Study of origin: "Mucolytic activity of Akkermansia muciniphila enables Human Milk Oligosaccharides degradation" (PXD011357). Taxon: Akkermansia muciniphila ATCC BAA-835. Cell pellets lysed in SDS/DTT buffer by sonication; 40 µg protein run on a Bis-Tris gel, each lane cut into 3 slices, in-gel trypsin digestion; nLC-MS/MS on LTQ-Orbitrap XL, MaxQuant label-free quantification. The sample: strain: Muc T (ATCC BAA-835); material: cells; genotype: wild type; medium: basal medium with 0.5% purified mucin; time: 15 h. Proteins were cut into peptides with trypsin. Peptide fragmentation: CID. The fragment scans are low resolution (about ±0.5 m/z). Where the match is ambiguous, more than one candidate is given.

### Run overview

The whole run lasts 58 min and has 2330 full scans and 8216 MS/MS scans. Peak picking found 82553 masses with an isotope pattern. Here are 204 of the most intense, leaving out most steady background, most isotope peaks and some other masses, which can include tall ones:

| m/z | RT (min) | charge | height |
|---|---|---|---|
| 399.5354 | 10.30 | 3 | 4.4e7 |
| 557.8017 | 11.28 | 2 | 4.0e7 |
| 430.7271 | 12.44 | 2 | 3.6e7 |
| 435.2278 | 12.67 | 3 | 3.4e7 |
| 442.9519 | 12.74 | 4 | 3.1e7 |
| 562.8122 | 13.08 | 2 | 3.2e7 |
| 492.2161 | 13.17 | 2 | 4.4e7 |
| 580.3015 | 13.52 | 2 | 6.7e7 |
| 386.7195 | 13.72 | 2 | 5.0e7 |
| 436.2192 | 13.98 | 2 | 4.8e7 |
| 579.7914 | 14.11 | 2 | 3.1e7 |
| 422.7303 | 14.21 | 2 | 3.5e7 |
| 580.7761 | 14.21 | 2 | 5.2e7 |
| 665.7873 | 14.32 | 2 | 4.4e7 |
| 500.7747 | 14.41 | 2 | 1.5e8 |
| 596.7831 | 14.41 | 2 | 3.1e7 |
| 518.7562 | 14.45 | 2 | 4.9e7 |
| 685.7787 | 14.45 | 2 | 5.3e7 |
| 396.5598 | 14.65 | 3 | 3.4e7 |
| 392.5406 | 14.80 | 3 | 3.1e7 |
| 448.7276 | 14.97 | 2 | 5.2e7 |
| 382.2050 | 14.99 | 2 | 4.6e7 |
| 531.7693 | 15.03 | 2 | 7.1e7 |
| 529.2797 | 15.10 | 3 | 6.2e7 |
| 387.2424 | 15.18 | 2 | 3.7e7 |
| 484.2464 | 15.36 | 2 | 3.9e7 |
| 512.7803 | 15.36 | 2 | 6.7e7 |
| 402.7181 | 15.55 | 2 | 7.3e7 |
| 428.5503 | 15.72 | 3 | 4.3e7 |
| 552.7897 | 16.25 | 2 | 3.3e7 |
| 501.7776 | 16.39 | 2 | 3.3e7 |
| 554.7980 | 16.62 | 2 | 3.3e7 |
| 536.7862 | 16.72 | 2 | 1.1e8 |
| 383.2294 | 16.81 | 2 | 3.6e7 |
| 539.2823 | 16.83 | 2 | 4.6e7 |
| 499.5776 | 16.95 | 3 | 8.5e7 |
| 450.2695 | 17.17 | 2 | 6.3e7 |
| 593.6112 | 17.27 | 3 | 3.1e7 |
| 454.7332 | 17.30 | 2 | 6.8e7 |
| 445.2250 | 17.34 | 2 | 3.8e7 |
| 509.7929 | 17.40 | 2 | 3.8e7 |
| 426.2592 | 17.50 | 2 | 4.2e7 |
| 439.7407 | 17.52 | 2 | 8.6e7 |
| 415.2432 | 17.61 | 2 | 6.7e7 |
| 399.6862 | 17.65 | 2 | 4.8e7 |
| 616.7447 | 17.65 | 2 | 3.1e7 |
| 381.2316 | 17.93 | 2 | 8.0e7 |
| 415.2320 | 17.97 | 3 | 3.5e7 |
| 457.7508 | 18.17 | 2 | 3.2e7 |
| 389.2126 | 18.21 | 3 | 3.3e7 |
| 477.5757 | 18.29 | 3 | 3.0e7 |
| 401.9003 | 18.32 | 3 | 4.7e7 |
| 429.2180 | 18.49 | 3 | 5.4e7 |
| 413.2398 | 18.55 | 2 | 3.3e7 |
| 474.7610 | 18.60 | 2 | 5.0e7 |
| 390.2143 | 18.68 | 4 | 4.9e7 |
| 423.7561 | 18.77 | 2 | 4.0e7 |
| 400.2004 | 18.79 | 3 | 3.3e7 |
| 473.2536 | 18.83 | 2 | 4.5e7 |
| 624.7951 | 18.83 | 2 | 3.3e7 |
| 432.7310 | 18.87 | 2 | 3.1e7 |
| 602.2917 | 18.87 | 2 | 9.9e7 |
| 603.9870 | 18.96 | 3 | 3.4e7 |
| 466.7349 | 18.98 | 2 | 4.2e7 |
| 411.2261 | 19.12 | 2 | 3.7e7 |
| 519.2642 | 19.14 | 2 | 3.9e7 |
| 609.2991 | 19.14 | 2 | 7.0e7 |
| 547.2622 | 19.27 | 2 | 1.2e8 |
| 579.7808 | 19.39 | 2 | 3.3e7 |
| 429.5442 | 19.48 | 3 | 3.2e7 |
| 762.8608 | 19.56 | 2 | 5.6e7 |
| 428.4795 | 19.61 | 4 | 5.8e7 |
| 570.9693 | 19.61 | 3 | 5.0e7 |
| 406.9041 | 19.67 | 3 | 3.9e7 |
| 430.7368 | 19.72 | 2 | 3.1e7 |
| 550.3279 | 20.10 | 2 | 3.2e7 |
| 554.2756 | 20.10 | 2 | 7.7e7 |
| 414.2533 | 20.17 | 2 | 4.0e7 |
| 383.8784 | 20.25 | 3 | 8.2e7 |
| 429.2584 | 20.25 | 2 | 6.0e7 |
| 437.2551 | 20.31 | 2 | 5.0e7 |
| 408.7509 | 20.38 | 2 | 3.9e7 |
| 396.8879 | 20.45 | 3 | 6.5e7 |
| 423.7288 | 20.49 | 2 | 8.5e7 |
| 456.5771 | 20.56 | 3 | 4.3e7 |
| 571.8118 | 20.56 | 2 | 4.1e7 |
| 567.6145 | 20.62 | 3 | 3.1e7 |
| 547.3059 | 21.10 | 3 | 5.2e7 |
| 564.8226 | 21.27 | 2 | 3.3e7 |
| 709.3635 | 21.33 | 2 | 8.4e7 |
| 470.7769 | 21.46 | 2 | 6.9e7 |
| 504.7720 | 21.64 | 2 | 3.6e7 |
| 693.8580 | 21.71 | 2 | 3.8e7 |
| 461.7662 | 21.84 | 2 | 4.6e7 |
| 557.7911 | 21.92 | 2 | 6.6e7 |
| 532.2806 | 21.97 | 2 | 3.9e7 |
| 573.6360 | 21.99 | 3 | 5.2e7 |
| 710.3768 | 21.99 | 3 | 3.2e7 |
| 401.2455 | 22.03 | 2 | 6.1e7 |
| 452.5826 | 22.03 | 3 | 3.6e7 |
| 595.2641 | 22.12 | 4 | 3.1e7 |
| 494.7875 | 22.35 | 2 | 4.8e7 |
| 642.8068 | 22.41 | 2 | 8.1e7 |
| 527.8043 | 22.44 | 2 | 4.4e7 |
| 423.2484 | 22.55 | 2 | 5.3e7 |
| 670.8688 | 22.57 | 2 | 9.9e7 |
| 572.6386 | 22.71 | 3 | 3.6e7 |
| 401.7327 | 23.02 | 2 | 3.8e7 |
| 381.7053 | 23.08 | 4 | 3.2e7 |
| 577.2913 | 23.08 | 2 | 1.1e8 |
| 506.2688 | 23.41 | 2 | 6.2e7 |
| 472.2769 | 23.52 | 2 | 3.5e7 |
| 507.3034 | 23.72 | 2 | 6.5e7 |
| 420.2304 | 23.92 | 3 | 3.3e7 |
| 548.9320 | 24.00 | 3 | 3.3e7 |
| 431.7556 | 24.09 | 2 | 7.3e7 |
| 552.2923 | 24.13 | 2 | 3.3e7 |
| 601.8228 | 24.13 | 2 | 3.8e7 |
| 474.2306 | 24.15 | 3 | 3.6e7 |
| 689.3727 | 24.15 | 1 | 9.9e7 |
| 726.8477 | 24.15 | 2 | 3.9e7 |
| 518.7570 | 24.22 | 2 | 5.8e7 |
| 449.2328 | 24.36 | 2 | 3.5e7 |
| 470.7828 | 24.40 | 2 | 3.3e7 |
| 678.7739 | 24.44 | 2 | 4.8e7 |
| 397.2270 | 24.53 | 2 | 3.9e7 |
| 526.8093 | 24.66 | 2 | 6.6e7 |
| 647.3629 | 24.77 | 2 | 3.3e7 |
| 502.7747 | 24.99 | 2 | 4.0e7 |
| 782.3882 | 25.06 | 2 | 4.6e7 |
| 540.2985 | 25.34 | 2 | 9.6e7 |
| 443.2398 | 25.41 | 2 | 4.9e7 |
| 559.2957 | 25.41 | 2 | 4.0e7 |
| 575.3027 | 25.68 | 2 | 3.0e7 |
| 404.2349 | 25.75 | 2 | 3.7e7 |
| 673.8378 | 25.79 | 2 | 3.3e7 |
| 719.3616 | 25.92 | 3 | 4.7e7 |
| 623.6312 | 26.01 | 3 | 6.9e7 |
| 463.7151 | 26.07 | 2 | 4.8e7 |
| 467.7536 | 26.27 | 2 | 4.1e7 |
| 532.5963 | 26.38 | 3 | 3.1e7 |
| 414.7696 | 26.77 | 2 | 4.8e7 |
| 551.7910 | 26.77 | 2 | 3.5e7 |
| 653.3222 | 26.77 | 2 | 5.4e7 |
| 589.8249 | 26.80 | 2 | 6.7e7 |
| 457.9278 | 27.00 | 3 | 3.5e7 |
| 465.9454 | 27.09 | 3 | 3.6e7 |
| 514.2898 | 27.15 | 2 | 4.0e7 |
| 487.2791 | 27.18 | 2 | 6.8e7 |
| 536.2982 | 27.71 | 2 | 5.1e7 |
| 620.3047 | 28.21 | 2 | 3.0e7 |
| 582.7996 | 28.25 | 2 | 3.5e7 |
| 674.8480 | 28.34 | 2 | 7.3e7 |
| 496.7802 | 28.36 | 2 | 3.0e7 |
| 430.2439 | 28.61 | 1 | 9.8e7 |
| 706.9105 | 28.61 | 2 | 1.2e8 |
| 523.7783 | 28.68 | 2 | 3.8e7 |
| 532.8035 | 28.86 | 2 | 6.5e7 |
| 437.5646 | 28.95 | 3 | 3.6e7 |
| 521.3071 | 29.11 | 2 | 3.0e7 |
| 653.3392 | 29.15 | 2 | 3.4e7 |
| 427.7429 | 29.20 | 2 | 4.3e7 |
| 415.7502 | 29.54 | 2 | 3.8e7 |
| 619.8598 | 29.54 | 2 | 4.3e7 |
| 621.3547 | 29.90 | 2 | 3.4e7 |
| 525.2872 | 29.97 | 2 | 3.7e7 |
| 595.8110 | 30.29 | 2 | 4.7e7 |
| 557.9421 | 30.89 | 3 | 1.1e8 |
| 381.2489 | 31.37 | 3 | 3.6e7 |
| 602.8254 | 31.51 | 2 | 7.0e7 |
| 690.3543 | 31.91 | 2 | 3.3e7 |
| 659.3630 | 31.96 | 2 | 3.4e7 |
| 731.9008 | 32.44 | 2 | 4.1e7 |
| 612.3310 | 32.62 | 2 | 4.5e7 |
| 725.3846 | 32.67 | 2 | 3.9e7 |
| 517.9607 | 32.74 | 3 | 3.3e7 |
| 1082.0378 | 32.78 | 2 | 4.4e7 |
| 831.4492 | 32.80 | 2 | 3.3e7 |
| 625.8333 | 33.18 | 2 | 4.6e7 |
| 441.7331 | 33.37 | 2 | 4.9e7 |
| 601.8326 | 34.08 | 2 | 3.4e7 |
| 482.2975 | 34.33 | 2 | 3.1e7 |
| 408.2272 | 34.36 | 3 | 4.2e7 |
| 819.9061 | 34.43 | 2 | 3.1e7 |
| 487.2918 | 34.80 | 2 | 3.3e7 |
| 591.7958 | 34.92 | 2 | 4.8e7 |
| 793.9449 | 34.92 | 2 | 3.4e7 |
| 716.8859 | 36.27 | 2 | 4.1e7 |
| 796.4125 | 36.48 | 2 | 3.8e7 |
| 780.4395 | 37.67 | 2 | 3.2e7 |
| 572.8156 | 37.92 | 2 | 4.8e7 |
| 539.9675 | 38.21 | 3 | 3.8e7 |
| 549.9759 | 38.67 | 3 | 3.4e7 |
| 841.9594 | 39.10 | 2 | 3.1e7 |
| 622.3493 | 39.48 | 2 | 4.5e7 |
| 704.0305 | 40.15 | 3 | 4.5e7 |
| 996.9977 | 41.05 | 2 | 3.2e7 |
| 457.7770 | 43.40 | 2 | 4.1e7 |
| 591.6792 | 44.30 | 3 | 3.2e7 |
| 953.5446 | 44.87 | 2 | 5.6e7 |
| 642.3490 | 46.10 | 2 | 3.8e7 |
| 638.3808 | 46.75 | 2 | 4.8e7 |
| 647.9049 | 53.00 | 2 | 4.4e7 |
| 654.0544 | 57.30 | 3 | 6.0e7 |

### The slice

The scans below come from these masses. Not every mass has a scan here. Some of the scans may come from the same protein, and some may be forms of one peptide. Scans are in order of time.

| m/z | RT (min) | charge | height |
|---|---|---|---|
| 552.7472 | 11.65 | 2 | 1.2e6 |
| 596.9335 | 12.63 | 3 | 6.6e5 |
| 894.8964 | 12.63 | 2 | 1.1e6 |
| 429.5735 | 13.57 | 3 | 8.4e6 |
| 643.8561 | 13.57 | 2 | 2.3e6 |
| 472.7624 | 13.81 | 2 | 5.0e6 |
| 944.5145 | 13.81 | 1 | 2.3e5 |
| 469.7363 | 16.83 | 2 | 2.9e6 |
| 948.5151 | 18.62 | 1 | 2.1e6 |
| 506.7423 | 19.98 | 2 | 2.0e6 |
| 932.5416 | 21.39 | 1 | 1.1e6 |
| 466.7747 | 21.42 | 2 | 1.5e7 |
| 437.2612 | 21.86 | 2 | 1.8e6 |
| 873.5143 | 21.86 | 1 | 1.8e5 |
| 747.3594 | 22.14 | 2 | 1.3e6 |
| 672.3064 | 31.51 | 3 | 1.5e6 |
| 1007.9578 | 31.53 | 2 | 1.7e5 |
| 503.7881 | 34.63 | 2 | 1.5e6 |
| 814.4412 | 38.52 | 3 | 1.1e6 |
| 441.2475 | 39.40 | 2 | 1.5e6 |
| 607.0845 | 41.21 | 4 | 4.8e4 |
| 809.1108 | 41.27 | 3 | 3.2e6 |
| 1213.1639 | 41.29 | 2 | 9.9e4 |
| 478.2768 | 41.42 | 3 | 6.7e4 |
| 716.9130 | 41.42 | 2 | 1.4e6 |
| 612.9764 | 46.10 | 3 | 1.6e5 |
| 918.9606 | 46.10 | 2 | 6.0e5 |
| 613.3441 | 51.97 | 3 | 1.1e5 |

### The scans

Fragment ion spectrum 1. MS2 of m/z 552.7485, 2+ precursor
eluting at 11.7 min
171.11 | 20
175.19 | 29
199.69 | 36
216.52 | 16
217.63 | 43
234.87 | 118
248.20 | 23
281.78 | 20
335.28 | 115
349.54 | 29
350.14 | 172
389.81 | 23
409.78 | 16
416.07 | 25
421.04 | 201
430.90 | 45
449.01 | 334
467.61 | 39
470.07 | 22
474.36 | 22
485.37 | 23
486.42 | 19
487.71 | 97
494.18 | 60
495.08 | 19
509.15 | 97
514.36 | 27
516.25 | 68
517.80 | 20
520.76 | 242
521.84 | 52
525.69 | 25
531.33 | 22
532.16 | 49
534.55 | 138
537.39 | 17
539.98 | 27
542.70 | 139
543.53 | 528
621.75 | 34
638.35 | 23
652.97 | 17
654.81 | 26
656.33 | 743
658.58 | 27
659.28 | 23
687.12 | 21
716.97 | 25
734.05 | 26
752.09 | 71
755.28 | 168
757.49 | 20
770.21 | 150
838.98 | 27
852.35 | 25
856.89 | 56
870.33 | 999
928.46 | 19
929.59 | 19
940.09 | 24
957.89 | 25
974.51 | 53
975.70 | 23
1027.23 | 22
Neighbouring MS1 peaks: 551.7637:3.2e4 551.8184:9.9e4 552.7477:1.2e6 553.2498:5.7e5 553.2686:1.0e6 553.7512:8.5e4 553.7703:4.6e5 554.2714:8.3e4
Leading candidate: SM[Oxidation]DVTGYSTK
Confidence: near certain
From: 3-oxoacyl-[acyl-carrier-protein] synthase 2 (Amuc_1327, B2UKM8)
Interpreted peaks:
870.33 → y(8)+
656.33 → y(6)+
543.53 → precursor-H2O++
449.01 → b(4)+
421.04 → a(4)+
350.14 → b(3)+
755.28 → y(7)+
770.21 → b(7)+
234.87 → b(2)+
335.28 → y(3)+
509.15 → y(9)++
752.09 → b(7)-H2O+
532.16 → b(5)-H2O+
852.35 → y(8)-H2O+
248.20 → y(2)+
638.35 → y(6)-H2O+

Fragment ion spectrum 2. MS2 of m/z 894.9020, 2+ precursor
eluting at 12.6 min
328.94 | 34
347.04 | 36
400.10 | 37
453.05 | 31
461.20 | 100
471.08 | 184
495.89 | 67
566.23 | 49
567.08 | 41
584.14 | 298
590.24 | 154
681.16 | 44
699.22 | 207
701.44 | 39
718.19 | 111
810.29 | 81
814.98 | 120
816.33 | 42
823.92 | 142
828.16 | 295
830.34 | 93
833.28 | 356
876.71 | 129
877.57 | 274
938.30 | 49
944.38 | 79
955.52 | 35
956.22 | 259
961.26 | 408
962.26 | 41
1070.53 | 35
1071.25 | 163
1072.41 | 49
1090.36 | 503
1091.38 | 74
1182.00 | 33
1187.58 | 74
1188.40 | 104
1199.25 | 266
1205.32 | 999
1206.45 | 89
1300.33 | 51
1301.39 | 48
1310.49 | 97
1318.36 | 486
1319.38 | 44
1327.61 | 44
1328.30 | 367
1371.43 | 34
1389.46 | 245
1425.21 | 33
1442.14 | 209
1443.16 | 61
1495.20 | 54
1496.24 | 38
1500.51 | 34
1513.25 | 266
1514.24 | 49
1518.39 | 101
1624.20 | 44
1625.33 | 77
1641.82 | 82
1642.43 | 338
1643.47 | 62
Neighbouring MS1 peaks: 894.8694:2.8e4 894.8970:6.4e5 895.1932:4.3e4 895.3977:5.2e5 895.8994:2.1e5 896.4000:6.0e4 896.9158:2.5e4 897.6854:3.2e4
Leading candidate: AAQEALDEQDQENAEK
Confidence: near certain
From: Alpha-N-acetylglucosaminidase (Amuc_0060, B2ULB7)
Interpreted peaks:
1205.32 → y(10)+
1090.36 → y(9)+
1318.36 → y(11)+
961.26 → y(8)+
1328.30 → b(12)+
833.28 → y(7)+
1642.43 → b(15)+
584.14 → b(6)+
828.16 → b(8)+
1199.25 → b(11)+
1513.25 → b(14)+
956.22 → b(9)+
1389.46 → y(12)+
699.22 → b(7)+
471.08 → b(5)+
1071.25 → b(10)+
590.24 → y(5)+
823.92 → y(14)++
718.19 → y(6)+
1188.40 → y(10)-NH3+
1518.39 → y(13)+
461.20 → y(4)+
1310.49 → b(12)-H2O+
1206.45 → y(10)+ iso1
810.29 → b(8)-H2O+
1625.33 → b(15)-NH3+
1091.38 → y(9)+ iso1
1643.47 → b(15)+ iso1
566.23 → b(6)-H2O+
1514.24 → b(14)+ iso1
938.30 → b(9)-H2O+
681.16 → b(7)-H2O+
1319.38 → y(11)+ iso1
962.26 → y(8)+ iso1
400.10 → b(4)+
347.04 → y(3)+
1500.51 → y(13)-H2O+
1371.43 → y(12)-H2O+
328.94 → y(3)-H2O+
453.05 → b(5)-H2O+

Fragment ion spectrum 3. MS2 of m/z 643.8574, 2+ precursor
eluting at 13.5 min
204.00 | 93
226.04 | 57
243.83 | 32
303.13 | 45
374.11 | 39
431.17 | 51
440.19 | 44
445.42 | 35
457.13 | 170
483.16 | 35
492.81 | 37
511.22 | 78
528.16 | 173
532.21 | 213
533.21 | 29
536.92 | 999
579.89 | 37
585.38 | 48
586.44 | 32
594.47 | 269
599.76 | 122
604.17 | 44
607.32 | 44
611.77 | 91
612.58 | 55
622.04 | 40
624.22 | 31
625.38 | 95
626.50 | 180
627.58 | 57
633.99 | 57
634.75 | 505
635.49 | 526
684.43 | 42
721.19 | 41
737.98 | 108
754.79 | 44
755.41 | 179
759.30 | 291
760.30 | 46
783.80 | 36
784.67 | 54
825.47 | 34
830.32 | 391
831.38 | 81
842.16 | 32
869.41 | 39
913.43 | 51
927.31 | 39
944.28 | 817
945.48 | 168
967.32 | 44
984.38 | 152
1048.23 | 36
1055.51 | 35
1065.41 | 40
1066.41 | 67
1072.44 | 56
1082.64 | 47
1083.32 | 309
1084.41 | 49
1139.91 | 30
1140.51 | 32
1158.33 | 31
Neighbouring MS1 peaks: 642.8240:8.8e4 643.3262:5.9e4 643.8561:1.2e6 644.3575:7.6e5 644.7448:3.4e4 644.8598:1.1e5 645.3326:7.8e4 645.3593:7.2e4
Leading candidate: VDKNANISAAVGK
Confidence: near certain
From: Large ribosomal subunit protein uL1 (rplA, B2UQY5)
Interpreted peaks:
536.92 → y(11)++
944.28 → y(10)+
634.75 → precursor-H2O++
830.32 → y(9)+
1083.32 → b(11)+
759.30 → y(8)+
594.47 → y(12)++
532.21 → y(6)+
755.41 → b(7)+
528.16 → b(5)+
457.13 → b(4)+
984.38 → b(10)+
204.00 → y(2)+
831.38 → y(9)+ iso1
511.22 → b(5)-NH3+
1066.41 → b(11)-NH3+
1072.44 → y(11)+
913.43 → b(9)+
1084.41 → b(11)+ iso1
760.30 → y(8)+ iso1
303.13 → y(3)+
967.32 → b(10)-NH3+
440.19 → b(4)-NH3+
1065.41 → b(11)-H2O+
374.11 → y(4)+
927.31 → y(10)-NH3+
1140.51 → b(12)+
624.22 → b(6)-H2O+
533.21 → y(6)+ iso1

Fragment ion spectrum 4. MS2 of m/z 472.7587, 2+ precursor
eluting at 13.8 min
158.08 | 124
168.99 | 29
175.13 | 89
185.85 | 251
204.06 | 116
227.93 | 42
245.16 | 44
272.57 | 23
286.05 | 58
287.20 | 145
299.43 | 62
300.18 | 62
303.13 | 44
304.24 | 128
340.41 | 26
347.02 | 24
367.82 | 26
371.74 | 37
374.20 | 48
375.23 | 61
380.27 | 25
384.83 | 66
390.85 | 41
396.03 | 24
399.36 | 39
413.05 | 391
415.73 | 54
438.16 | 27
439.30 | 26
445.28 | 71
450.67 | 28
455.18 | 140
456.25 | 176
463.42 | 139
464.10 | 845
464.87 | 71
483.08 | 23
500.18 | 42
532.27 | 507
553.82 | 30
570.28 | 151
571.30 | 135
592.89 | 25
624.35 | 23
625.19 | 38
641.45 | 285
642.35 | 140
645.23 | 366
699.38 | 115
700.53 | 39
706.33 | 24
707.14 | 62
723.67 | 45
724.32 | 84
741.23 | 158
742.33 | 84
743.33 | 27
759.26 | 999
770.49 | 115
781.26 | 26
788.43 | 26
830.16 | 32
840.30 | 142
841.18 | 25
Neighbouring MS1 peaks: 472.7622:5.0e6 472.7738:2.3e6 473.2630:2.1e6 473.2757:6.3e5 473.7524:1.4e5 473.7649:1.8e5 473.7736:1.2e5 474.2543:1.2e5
Compared with scan 3, the neutral mass is about 342.20 Da lighter. Recurring here: scan 3's y(2)+, y(3)+, y(4)+, y(6)+ and y(8)+. Shifted by that mass: that scan's b(5)+ to 185.85 (b(2)+ here), b(7)+ to 413.05 (b(4)+ here), b(11)+ to 741.23 (b(8)+ here).
Leading candidate: NANISAAVGK
Confidence: very likely
From: Large ribosomal subunit protein uL1 (rplA, B2UQY5)
Interpreted peaks:
759.26 → y(8)+
532.27 → y(6)+
413.05 → b(4)+
645.23 → y(7)+
185.85 → b(2)+
741.23 → b(8)+
463.42 → precursor-H2O++
158.08 → a(2)+
204.06 → y(2)+
742.33 → b(8)+ iso1
724.32 → b(8)-NH3+
445.28 → y(5)+
300.18 → b(3)+
286.05 → y(3)-NH3+
374.20 → y(4)+
303.13 → y(3)+
500.18 → b(5)+
625.19 → b(7)-NH3+
168.99 → b(2)-NH3+
781.26 → b(9)-NH3+
396.03 → b(4)-NH3+
483.08 → b(5)-NH3+
624.35 → b(7)-H2O+

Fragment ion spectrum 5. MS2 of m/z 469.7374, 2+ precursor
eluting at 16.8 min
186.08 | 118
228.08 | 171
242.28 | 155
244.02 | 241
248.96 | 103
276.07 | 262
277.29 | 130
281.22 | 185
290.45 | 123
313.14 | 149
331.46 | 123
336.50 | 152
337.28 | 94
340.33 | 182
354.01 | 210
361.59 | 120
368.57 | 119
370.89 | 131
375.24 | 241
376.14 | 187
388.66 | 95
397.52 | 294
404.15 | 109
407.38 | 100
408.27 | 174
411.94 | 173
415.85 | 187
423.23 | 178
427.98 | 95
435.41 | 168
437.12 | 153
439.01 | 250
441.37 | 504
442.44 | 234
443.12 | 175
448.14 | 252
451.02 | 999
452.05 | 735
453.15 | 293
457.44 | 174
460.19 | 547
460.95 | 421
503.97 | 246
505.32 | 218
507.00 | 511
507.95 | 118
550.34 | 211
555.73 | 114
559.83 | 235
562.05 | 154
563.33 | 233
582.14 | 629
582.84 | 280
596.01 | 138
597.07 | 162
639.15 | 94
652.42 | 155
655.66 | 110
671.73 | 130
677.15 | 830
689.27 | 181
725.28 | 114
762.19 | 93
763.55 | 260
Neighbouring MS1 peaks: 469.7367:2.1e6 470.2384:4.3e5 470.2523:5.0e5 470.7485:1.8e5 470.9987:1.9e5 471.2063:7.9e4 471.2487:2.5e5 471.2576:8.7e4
Leading candidate: no confident match

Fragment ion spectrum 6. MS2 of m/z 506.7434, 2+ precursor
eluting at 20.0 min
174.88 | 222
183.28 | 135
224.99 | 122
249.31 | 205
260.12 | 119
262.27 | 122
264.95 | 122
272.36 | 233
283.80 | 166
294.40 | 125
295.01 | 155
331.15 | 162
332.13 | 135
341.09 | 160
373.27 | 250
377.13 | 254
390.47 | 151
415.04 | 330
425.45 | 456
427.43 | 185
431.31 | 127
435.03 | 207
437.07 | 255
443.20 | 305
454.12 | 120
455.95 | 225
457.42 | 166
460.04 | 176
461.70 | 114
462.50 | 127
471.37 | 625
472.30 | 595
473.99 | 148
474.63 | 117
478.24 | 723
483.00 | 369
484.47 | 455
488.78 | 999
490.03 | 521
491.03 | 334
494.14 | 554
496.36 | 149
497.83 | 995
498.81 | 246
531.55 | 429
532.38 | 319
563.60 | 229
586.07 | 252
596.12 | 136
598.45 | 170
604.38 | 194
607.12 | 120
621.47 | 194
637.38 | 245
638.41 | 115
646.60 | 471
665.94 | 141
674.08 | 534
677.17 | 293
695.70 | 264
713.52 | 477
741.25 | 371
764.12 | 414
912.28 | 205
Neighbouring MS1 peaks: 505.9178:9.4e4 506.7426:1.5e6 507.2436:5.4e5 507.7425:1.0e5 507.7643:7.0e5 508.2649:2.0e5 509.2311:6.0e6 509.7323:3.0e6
Leading candidate: not identified

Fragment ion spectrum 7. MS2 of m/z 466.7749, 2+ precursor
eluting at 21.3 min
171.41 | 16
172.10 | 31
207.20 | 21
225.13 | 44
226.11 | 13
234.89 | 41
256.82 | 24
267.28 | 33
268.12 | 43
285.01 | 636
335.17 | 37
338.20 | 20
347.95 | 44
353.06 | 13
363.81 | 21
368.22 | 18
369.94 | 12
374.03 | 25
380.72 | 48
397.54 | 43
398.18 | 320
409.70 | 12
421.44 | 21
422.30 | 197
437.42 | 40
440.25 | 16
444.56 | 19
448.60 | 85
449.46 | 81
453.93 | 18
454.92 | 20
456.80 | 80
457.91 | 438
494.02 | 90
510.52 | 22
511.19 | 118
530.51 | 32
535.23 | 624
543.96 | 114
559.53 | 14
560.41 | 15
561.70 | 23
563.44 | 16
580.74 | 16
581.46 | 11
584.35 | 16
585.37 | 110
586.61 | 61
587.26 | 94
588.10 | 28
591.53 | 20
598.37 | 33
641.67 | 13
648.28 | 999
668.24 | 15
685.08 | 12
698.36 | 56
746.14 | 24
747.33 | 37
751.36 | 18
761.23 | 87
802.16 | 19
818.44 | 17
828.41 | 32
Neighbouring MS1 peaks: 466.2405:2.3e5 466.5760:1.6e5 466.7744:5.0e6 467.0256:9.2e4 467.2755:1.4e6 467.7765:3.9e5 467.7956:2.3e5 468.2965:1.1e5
Leading candidate: NGLLISSTK
Confidence: near certain
From: 3-oxoacyl-[acyl-carrier-protein] synthase 2 (Amuc_1327, B2UKM8)
Interpreted peaks:
648.28 → y(6)+
285.01 → b(3)+
535.23 → y(5)+
457.91 → precursor-H2O++
398.18 → b(4)+
422.30 → y(4)+
511.19 → b(5)+
494.02 → b(5)-NH3+
761.23 → y(7)+
335.17 → y(3)+
598.37 → b(6)+
172.10 → b(2)+

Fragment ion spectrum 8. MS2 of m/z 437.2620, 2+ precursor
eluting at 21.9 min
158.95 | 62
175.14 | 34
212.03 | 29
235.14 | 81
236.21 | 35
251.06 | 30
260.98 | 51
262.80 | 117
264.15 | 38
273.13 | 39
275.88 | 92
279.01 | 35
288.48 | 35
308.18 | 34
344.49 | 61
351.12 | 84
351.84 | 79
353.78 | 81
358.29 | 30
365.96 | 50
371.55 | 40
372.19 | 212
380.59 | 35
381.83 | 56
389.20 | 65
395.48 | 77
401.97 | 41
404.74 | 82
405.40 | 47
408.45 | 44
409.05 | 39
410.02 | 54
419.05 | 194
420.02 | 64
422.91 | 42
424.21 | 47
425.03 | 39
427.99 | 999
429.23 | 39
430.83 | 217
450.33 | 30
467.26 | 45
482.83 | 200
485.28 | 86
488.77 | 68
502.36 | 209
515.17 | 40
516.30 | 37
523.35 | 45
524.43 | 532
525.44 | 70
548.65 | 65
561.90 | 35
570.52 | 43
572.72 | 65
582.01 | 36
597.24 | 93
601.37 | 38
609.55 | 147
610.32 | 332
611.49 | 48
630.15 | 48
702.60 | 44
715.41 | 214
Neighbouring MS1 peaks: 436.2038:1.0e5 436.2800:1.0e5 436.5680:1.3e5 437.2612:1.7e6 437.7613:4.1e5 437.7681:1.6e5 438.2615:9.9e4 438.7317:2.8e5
Leading candidate: ASGGVLTIR
Confidence: near certain
From: Alpha-N-acetylglucosaminidase (Amuc_0060, B2ULB7)
Interpreted peaks:
427.99 → precursor-H2O++
715.41 → y(7)+
372.19 → b(5)+
502.36 → y(4)+
485.28 → b(6)+
389.20 → y(3)+
467.26 → b(6)-H2O+
273.13 → b(4)+
601.37 → y(5)+
175.14 → y(1)+

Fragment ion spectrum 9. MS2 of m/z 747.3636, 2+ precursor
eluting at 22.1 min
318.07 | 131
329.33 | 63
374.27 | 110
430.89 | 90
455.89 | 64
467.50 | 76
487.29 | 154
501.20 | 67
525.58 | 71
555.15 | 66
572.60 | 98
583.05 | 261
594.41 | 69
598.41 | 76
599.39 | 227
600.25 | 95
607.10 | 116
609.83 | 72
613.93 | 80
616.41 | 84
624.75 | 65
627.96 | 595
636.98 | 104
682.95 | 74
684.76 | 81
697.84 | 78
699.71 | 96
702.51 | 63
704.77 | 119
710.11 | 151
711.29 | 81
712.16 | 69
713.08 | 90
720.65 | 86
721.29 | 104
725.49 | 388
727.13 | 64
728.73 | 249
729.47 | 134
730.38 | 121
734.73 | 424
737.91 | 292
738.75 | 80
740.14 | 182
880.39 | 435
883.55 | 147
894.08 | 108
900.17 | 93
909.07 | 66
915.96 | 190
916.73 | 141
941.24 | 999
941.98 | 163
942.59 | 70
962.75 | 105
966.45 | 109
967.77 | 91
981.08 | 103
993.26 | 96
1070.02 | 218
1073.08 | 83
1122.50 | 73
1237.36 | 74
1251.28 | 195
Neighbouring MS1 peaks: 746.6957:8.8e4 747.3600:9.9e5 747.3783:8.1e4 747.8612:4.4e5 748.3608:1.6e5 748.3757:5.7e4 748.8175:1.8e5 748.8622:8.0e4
Leading candidate: IEEELGNDAVYGGK
Confidence: very likely
From: Enolase (eno, A0AAX0WI26)
Interpreted peaks:
880.39 → y(9)+
1251.28 → y(12)+
993.26 → y(10)+
900.17 → b(8)+
613.93 → b(5)+
1122.50 → y(11)+
501.20 → b(4)+

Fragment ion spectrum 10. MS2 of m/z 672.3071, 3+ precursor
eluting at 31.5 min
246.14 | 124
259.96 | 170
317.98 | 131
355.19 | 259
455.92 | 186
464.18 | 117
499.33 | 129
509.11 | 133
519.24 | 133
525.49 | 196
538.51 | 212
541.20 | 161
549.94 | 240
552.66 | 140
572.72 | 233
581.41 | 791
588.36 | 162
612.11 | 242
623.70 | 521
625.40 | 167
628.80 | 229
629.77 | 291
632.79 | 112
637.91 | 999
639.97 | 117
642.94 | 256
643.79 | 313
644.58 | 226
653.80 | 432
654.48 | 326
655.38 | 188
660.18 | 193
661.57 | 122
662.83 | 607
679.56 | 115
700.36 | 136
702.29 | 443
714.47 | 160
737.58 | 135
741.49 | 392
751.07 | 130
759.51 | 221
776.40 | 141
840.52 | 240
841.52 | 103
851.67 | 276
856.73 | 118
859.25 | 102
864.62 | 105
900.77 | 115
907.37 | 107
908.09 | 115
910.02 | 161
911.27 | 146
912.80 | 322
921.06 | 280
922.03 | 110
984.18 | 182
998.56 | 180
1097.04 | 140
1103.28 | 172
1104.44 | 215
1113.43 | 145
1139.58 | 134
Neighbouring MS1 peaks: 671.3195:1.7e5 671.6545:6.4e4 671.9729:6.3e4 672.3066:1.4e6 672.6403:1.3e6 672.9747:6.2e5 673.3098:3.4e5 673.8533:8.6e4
Leading candidate: NRQENVEQYLENYC[Carbamidomethyl]R
Confidence: near certain
From: Alpha-N-acetylglucosaminidase (Amuc_0060, B2ULB7)
Interpreted peaks:
637.91 → y(9)++ or b(10)++
581.41 → b(9)++
702.29 → b(11)++
741.49 → y(5)+ or b(6)+
921.06 → b(14)++
759.51 → b(12)++
998.56 → b(8)+
625.40 → b(5)-NH3+

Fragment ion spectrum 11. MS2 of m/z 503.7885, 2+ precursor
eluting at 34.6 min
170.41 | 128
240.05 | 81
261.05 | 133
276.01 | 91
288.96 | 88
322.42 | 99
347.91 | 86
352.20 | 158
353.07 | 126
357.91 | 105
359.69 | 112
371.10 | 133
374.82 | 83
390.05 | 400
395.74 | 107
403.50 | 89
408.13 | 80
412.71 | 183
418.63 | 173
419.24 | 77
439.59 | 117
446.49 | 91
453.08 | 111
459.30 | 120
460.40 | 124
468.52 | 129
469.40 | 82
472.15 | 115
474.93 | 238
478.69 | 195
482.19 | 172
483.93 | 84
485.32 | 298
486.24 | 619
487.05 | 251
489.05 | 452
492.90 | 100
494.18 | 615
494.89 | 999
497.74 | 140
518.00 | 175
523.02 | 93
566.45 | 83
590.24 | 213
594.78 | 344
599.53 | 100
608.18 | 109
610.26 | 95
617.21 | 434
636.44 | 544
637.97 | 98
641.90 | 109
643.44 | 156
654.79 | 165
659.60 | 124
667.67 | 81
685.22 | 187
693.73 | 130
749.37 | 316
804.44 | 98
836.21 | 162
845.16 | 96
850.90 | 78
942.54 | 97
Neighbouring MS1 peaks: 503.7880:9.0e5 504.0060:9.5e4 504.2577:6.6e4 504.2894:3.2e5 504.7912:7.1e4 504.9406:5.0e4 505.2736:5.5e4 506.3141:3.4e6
Leading candidate: GLSLFVNTR
Confidence: near certain
From: Alpha-N-acetylglucosaminidase (Amuc_0060, B2ULB7)
Interpreted peaks:
494.89 → precursor-H2O++
636.44 → y(5)+
489.05 → y(4)+
617.21 → b(6)+
390.05 → y(3)+
749.37 → y(6)+
518.00 → b(5)+
418.63 → y(7)++
836.21 → y(7)+
371.10 → b(4)+
472.15 → y(4)-NH3+
276.01 → y(2)+
240.05 → b(3)-H2O+

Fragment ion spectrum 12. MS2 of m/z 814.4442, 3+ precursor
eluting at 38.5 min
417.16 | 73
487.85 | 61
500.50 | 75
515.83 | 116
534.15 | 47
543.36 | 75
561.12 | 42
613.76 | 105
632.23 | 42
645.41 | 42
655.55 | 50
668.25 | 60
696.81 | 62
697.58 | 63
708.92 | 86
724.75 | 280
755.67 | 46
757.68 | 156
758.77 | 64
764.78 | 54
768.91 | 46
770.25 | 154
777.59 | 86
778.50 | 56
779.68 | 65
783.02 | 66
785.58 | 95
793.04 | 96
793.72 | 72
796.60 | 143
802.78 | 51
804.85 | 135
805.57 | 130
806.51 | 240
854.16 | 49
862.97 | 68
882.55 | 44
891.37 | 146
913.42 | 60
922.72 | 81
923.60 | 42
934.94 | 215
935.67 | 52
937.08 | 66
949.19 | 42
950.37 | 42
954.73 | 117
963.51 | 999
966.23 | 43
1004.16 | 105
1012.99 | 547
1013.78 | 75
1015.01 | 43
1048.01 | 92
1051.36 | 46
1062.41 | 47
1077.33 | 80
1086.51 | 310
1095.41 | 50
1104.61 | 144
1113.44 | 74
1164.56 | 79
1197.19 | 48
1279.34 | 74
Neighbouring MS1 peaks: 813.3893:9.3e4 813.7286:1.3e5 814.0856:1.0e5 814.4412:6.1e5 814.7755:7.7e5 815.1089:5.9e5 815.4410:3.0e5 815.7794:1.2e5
Leading candidate: IGVM[Oxidation]VGSGIGGLGTLESQHATLLSK
Confidence: near certain
From: 3-oxoacyl-[acyl-carrier-protein] synthase 2 (Amuc_1327, B2UKM8)
Interpreted peaks:
963.51 → y(20)++
1012.99 → y(21)++
1086.51 → y(22)++
724.75 → y(22)+++
806.51 → y(16)++
934.94 → y(19)++
891.37 → y(18)++
1104.61 → b(23)++
954.73 → y(20)-H2O++
613.76 → y(11)++
1004.16 → y(21)-H2O++
1048.01 → b(22)++
1164.56 → y(24)++
543.36 → y(5)-H2O+
417.16 → b(4)+
862.97 → y(17)++

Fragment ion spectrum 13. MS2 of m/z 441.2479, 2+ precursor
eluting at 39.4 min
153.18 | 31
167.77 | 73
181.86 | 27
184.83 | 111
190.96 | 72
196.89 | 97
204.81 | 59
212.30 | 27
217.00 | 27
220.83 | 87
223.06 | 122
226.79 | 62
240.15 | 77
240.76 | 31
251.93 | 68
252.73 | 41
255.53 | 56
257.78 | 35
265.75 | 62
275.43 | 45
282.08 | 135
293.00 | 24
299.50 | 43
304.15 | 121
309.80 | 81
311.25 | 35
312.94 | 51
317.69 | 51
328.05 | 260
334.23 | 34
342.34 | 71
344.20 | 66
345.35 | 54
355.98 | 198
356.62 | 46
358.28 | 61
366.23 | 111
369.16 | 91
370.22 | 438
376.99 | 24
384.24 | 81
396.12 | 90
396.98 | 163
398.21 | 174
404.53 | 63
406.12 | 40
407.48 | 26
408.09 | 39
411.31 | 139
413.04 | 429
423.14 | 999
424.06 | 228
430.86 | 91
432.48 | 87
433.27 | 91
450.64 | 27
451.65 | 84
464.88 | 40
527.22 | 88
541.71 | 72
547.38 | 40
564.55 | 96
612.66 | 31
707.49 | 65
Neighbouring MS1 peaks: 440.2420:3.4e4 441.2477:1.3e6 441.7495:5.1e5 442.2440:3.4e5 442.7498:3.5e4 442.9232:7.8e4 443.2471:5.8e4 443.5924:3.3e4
Leading candidate: FGLIFER
Confidence: very likely
From: DNA polymerase III subunit alpha (Amuc_0374, B2UNA1)
Interpreted peaks:
304.15 → y(2)+
564.55 → y(4)+
432.48 → precursor-H2O++
707.49 → b(6)+
547.38 → y(4)-NH3+

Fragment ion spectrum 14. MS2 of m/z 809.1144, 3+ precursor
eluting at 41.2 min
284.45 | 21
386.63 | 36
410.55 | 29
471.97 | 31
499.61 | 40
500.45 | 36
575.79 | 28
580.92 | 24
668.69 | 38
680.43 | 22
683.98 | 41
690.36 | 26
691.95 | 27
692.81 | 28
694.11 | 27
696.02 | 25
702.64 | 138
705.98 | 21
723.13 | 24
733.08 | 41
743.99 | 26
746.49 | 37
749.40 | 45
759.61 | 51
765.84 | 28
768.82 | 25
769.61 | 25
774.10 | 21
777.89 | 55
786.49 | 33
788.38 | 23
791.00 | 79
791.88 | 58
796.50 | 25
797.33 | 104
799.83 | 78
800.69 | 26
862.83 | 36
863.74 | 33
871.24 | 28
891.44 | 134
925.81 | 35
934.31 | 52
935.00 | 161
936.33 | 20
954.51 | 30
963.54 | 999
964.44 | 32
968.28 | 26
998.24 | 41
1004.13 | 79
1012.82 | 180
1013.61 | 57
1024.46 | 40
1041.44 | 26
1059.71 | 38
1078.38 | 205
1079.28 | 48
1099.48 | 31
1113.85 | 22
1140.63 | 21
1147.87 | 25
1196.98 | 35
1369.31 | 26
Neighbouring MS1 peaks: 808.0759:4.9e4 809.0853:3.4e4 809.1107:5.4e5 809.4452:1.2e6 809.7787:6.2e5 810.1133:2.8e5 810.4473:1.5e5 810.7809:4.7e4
Against scan 12, the neutral mass is about 15.99 Da lighter. The peaks in common include scan 12's y(18)++, y(19)++, y(20)++ and y(21)++. Moved by the same mass, divided by the ion's charge: scan 12's y(22)++ to 1078.38.
Leading candidate: IGVMVGSGIGGLGTLESQHATLLSK
Confidence: very likely
From: 3-oxoacyl-[acyl-carrier-protein] synthase 2 (Amuc_1327, B2UKM8)
Interpreted peaks:
963.54 → y(20)++
1078.38 → y(22)++
1012.82 → y(21)++
935.00 → y(19)++
891.44 → y(18)++
797.33 → y(16)-H2O++ or b(9)-NH3+
777.89 → y(15)++
749.40 → y(14)++
1041.44 → b(12)+
796.50 → b(9)-H2O+

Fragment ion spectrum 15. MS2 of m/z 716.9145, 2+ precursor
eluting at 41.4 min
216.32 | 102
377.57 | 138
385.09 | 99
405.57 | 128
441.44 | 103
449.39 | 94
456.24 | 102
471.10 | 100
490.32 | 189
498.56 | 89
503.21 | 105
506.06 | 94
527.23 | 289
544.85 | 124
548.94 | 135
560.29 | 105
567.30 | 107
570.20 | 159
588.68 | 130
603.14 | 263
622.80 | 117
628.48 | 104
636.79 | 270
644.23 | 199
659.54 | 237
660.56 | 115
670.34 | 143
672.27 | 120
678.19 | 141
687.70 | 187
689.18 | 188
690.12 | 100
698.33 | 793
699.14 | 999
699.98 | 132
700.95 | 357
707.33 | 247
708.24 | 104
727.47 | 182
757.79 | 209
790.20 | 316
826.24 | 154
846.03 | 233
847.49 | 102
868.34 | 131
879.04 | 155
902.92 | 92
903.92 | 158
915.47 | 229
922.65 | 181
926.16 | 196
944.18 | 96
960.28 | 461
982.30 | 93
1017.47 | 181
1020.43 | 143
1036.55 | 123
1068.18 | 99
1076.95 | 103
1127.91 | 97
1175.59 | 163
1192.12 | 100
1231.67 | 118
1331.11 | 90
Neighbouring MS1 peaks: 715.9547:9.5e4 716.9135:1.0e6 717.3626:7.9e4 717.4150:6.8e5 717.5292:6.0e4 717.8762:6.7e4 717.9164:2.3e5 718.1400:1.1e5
Leading candidate: LLAGYTLGGADLLR
Confidence: very likely
From: DNA polymerase III subunit alpha (Amuc_0374, B2UNA1)
Interpreted peaks:
700.95 → y(7)+
915.47 → y(9)+
644.23 → y(6)+

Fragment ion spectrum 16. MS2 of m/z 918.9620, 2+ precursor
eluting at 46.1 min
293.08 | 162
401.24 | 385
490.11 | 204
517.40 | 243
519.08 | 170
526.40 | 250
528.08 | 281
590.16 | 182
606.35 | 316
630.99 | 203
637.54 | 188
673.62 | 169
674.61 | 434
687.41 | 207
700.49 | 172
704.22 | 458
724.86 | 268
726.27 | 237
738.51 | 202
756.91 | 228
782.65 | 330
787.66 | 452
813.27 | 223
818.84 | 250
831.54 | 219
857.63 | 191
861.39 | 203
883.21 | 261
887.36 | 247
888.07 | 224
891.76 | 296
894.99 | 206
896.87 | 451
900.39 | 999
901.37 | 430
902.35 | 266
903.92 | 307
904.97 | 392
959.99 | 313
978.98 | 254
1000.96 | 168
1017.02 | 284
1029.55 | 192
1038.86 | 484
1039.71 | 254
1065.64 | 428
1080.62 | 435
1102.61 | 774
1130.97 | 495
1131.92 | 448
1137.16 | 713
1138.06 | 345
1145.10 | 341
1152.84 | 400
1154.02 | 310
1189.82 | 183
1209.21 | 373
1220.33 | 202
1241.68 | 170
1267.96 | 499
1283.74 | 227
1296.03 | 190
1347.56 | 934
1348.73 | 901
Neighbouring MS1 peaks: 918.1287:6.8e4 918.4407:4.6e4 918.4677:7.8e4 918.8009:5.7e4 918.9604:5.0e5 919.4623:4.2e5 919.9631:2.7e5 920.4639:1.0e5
Leading candidate: SLGMTPIC[Carbamidomethyl]PAFSGFVPR
Confidence: very likely
From: Alpha-N-acetylglucosaminidase (Amuc_0060, B2ULB7)
Interpreted peaks:
1347.56 → y(12)+
1348.73 → y(12)+ iso1
674.61 → y(12)++
724.86 → y(13)++
818.84 → y(15)++
490.11 → b(5)+
700.49 → b(7)+

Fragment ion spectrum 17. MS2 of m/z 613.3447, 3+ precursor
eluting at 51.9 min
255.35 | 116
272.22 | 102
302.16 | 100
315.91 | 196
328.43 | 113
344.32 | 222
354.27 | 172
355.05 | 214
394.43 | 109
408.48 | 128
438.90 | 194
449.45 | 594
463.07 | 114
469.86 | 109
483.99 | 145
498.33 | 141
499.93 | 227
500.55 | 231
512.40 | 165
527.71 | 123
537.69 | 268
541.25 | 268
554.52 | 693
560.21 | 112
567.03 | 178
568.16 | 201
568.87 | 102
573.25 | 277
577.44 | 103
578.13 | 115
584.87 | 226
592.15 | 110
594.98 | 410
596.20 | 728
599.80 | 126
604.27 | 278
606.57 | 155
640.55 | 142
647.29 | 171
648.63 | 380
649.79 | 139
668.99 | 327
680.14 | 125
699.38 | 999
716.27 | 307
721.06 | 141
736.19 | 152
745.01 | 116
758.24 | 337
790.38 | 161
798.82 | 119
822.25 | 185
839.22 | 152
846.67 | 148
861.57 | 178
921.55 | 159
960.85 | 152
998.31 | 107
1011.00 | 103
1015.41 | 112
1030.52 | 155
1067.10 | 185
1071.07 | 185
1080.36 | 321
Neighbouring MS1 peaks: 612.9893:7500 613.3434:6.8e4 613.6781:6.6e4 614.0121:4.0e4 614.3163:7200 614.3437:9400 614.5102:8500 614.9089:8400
Leading candidate: unidentified

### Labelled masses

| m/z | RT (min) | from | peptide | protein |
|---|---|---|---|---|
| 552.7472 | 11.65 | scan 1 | SM[Oxidation]DVTGYSTK | 3-oxoacyl-[acyl-carrier-protein] synthase 2 (B2UKM8) |
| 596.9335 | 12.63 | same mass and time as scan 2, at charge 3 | AAQEALDEQDQENAEK | Alpha-N-acetylglucosaminidase (B2ULB7) |
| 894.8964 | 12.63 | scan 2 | AAQEALDEQDQENAEK | Alpha-N-acetylglucosaminidase (B2ULB7) |
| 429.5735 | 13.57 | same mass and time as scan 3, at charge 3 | VDKNANISAAVGK | rplA |
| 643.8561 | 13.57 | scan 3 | VDKNANISAAVGK | rplA |
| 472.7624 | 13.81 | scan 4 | NANISAAVGK | rplA |
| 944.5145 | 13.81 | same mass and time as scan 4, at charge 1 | NANISAAVGK | rplA |
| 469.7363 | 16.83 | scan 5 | unknown | - |
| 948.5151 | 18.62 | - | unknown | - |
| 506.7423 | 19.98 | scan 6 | unknown | - |
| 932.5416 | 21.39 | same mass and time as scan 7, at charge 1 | NGLLISSTK | 3-oxoacyl-[acyl-carrier-protein] synthase 2 (B2UKM8) |
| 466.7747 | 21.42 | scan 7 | NGLLISSTK | 3-oxoacyl-[acyl-carrier-protein] synthase 2 (B2UKM8) |
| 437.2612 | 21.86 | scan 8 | ASGGVLTIR | Alpha-N-acetylglucosaminidase (B2ULB7) |
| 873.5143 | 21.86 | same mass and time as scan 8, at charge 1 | ASGGVLTIR | Alpha-N-acetylglucosaminidase (B2ULB7) |
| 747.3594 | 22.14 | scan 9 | IEEELGNDAVYGGK | eno |
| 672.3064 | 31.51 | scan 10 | NRQENVEQYLENYC[Carbamidomethyl]R | Alpha-N-acetylglucosaminidase (B2ULB7) |
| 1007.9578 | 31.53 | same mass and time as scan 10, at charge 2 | NRQENVEQYLENYC[Carbamidomethyl]R | Alpha-N-acetylglucosaminidase (B2ULB7) |
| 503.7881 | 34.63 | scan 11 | GLSLFVNTR | Alpha-N-acetylglucosaminidase (B2ULB7) |
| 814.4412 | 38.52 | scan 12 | IGVM[Oxidation]VGSGIGGLGTLESQHATLLSK | 3-oxoacyl-[acyl-carrier-protein] synthase 2 (B2UKM8) |
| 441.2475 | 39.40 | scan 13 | FGLIFER | DNA polymerase III subunit alpha (B2UNA1) |
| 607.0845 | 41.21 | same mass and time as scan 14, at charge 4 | IGVMVGSGIGGLGTLESQHATLLSK | 3-oxoacyl-[acyl-carrier-protein] synthase 2 (B2UKM8) |
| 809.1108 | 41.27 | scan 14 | IGVMVGSGIGGLGTLESQHATLLSK | 3-oxoacyl-[acyl-carrier-protein] synthase 2 (B2UKM8) |
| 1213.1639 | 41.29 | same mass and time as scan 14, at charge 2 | IGVMVGSGIGGLGTLESQHATLLSK | 3-oxoacyl-[acyl-carrier-protein] synthase 2 (B2UKM8) |
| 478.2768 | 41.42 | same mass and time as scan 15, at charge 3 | LLAGYTLGGADLLR | DNA polymerase III subunit alpha (B2UNA1) |
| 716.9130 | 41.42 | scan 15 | LLAGYTLGGADLLR | DNA polymerase III subunit alpha (B2UNA1) |
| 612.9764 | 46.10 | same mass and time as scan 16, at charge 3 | SLGMTPIC[Carbamidomethyl]PAFSGFVPR | Alpha-N-acetylglucosaminidase (B2ULB7) |
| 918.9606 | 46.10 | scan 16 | SLGMTPIC[Carbamidomethyl]PAFSGFVPR | Alpha-N-acetylglucosaminidase (B2ULB7) |
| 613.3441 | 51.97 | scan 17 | unknown | - |

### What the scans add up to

- Scans 1, 7, 12 and 14: 3 peptides of 3-oxoacyl-[acyl-carrier-protein] synthase 2 (Amuc_1327, B2UKM8). These scans cover residues 40-49, 102-126 and 330-338 of its 415 residues.
- Scans 2, 8, 10, 11 and 16: 5 peptides of Alpha-N-acetylglucosaminidase (Amuc_0060, B2ULB7). These scans cover residues 69-77, 233-249, 475-489, 542-550 and 580-595 of its 848 residues.
- Scans 3 and 4: 2 peptides of Large ribosomal subunit protein uL1 (rplA, B2UQY5). These scans cover residues 166-178 of its 233 residues.
- Scans 13 and 15: 2 peptides of DNA polymerase III subunit alpha (Amuc_0374, B2UNA1). These scans cover residues 406-412 and 709-722 of its 1174 residues.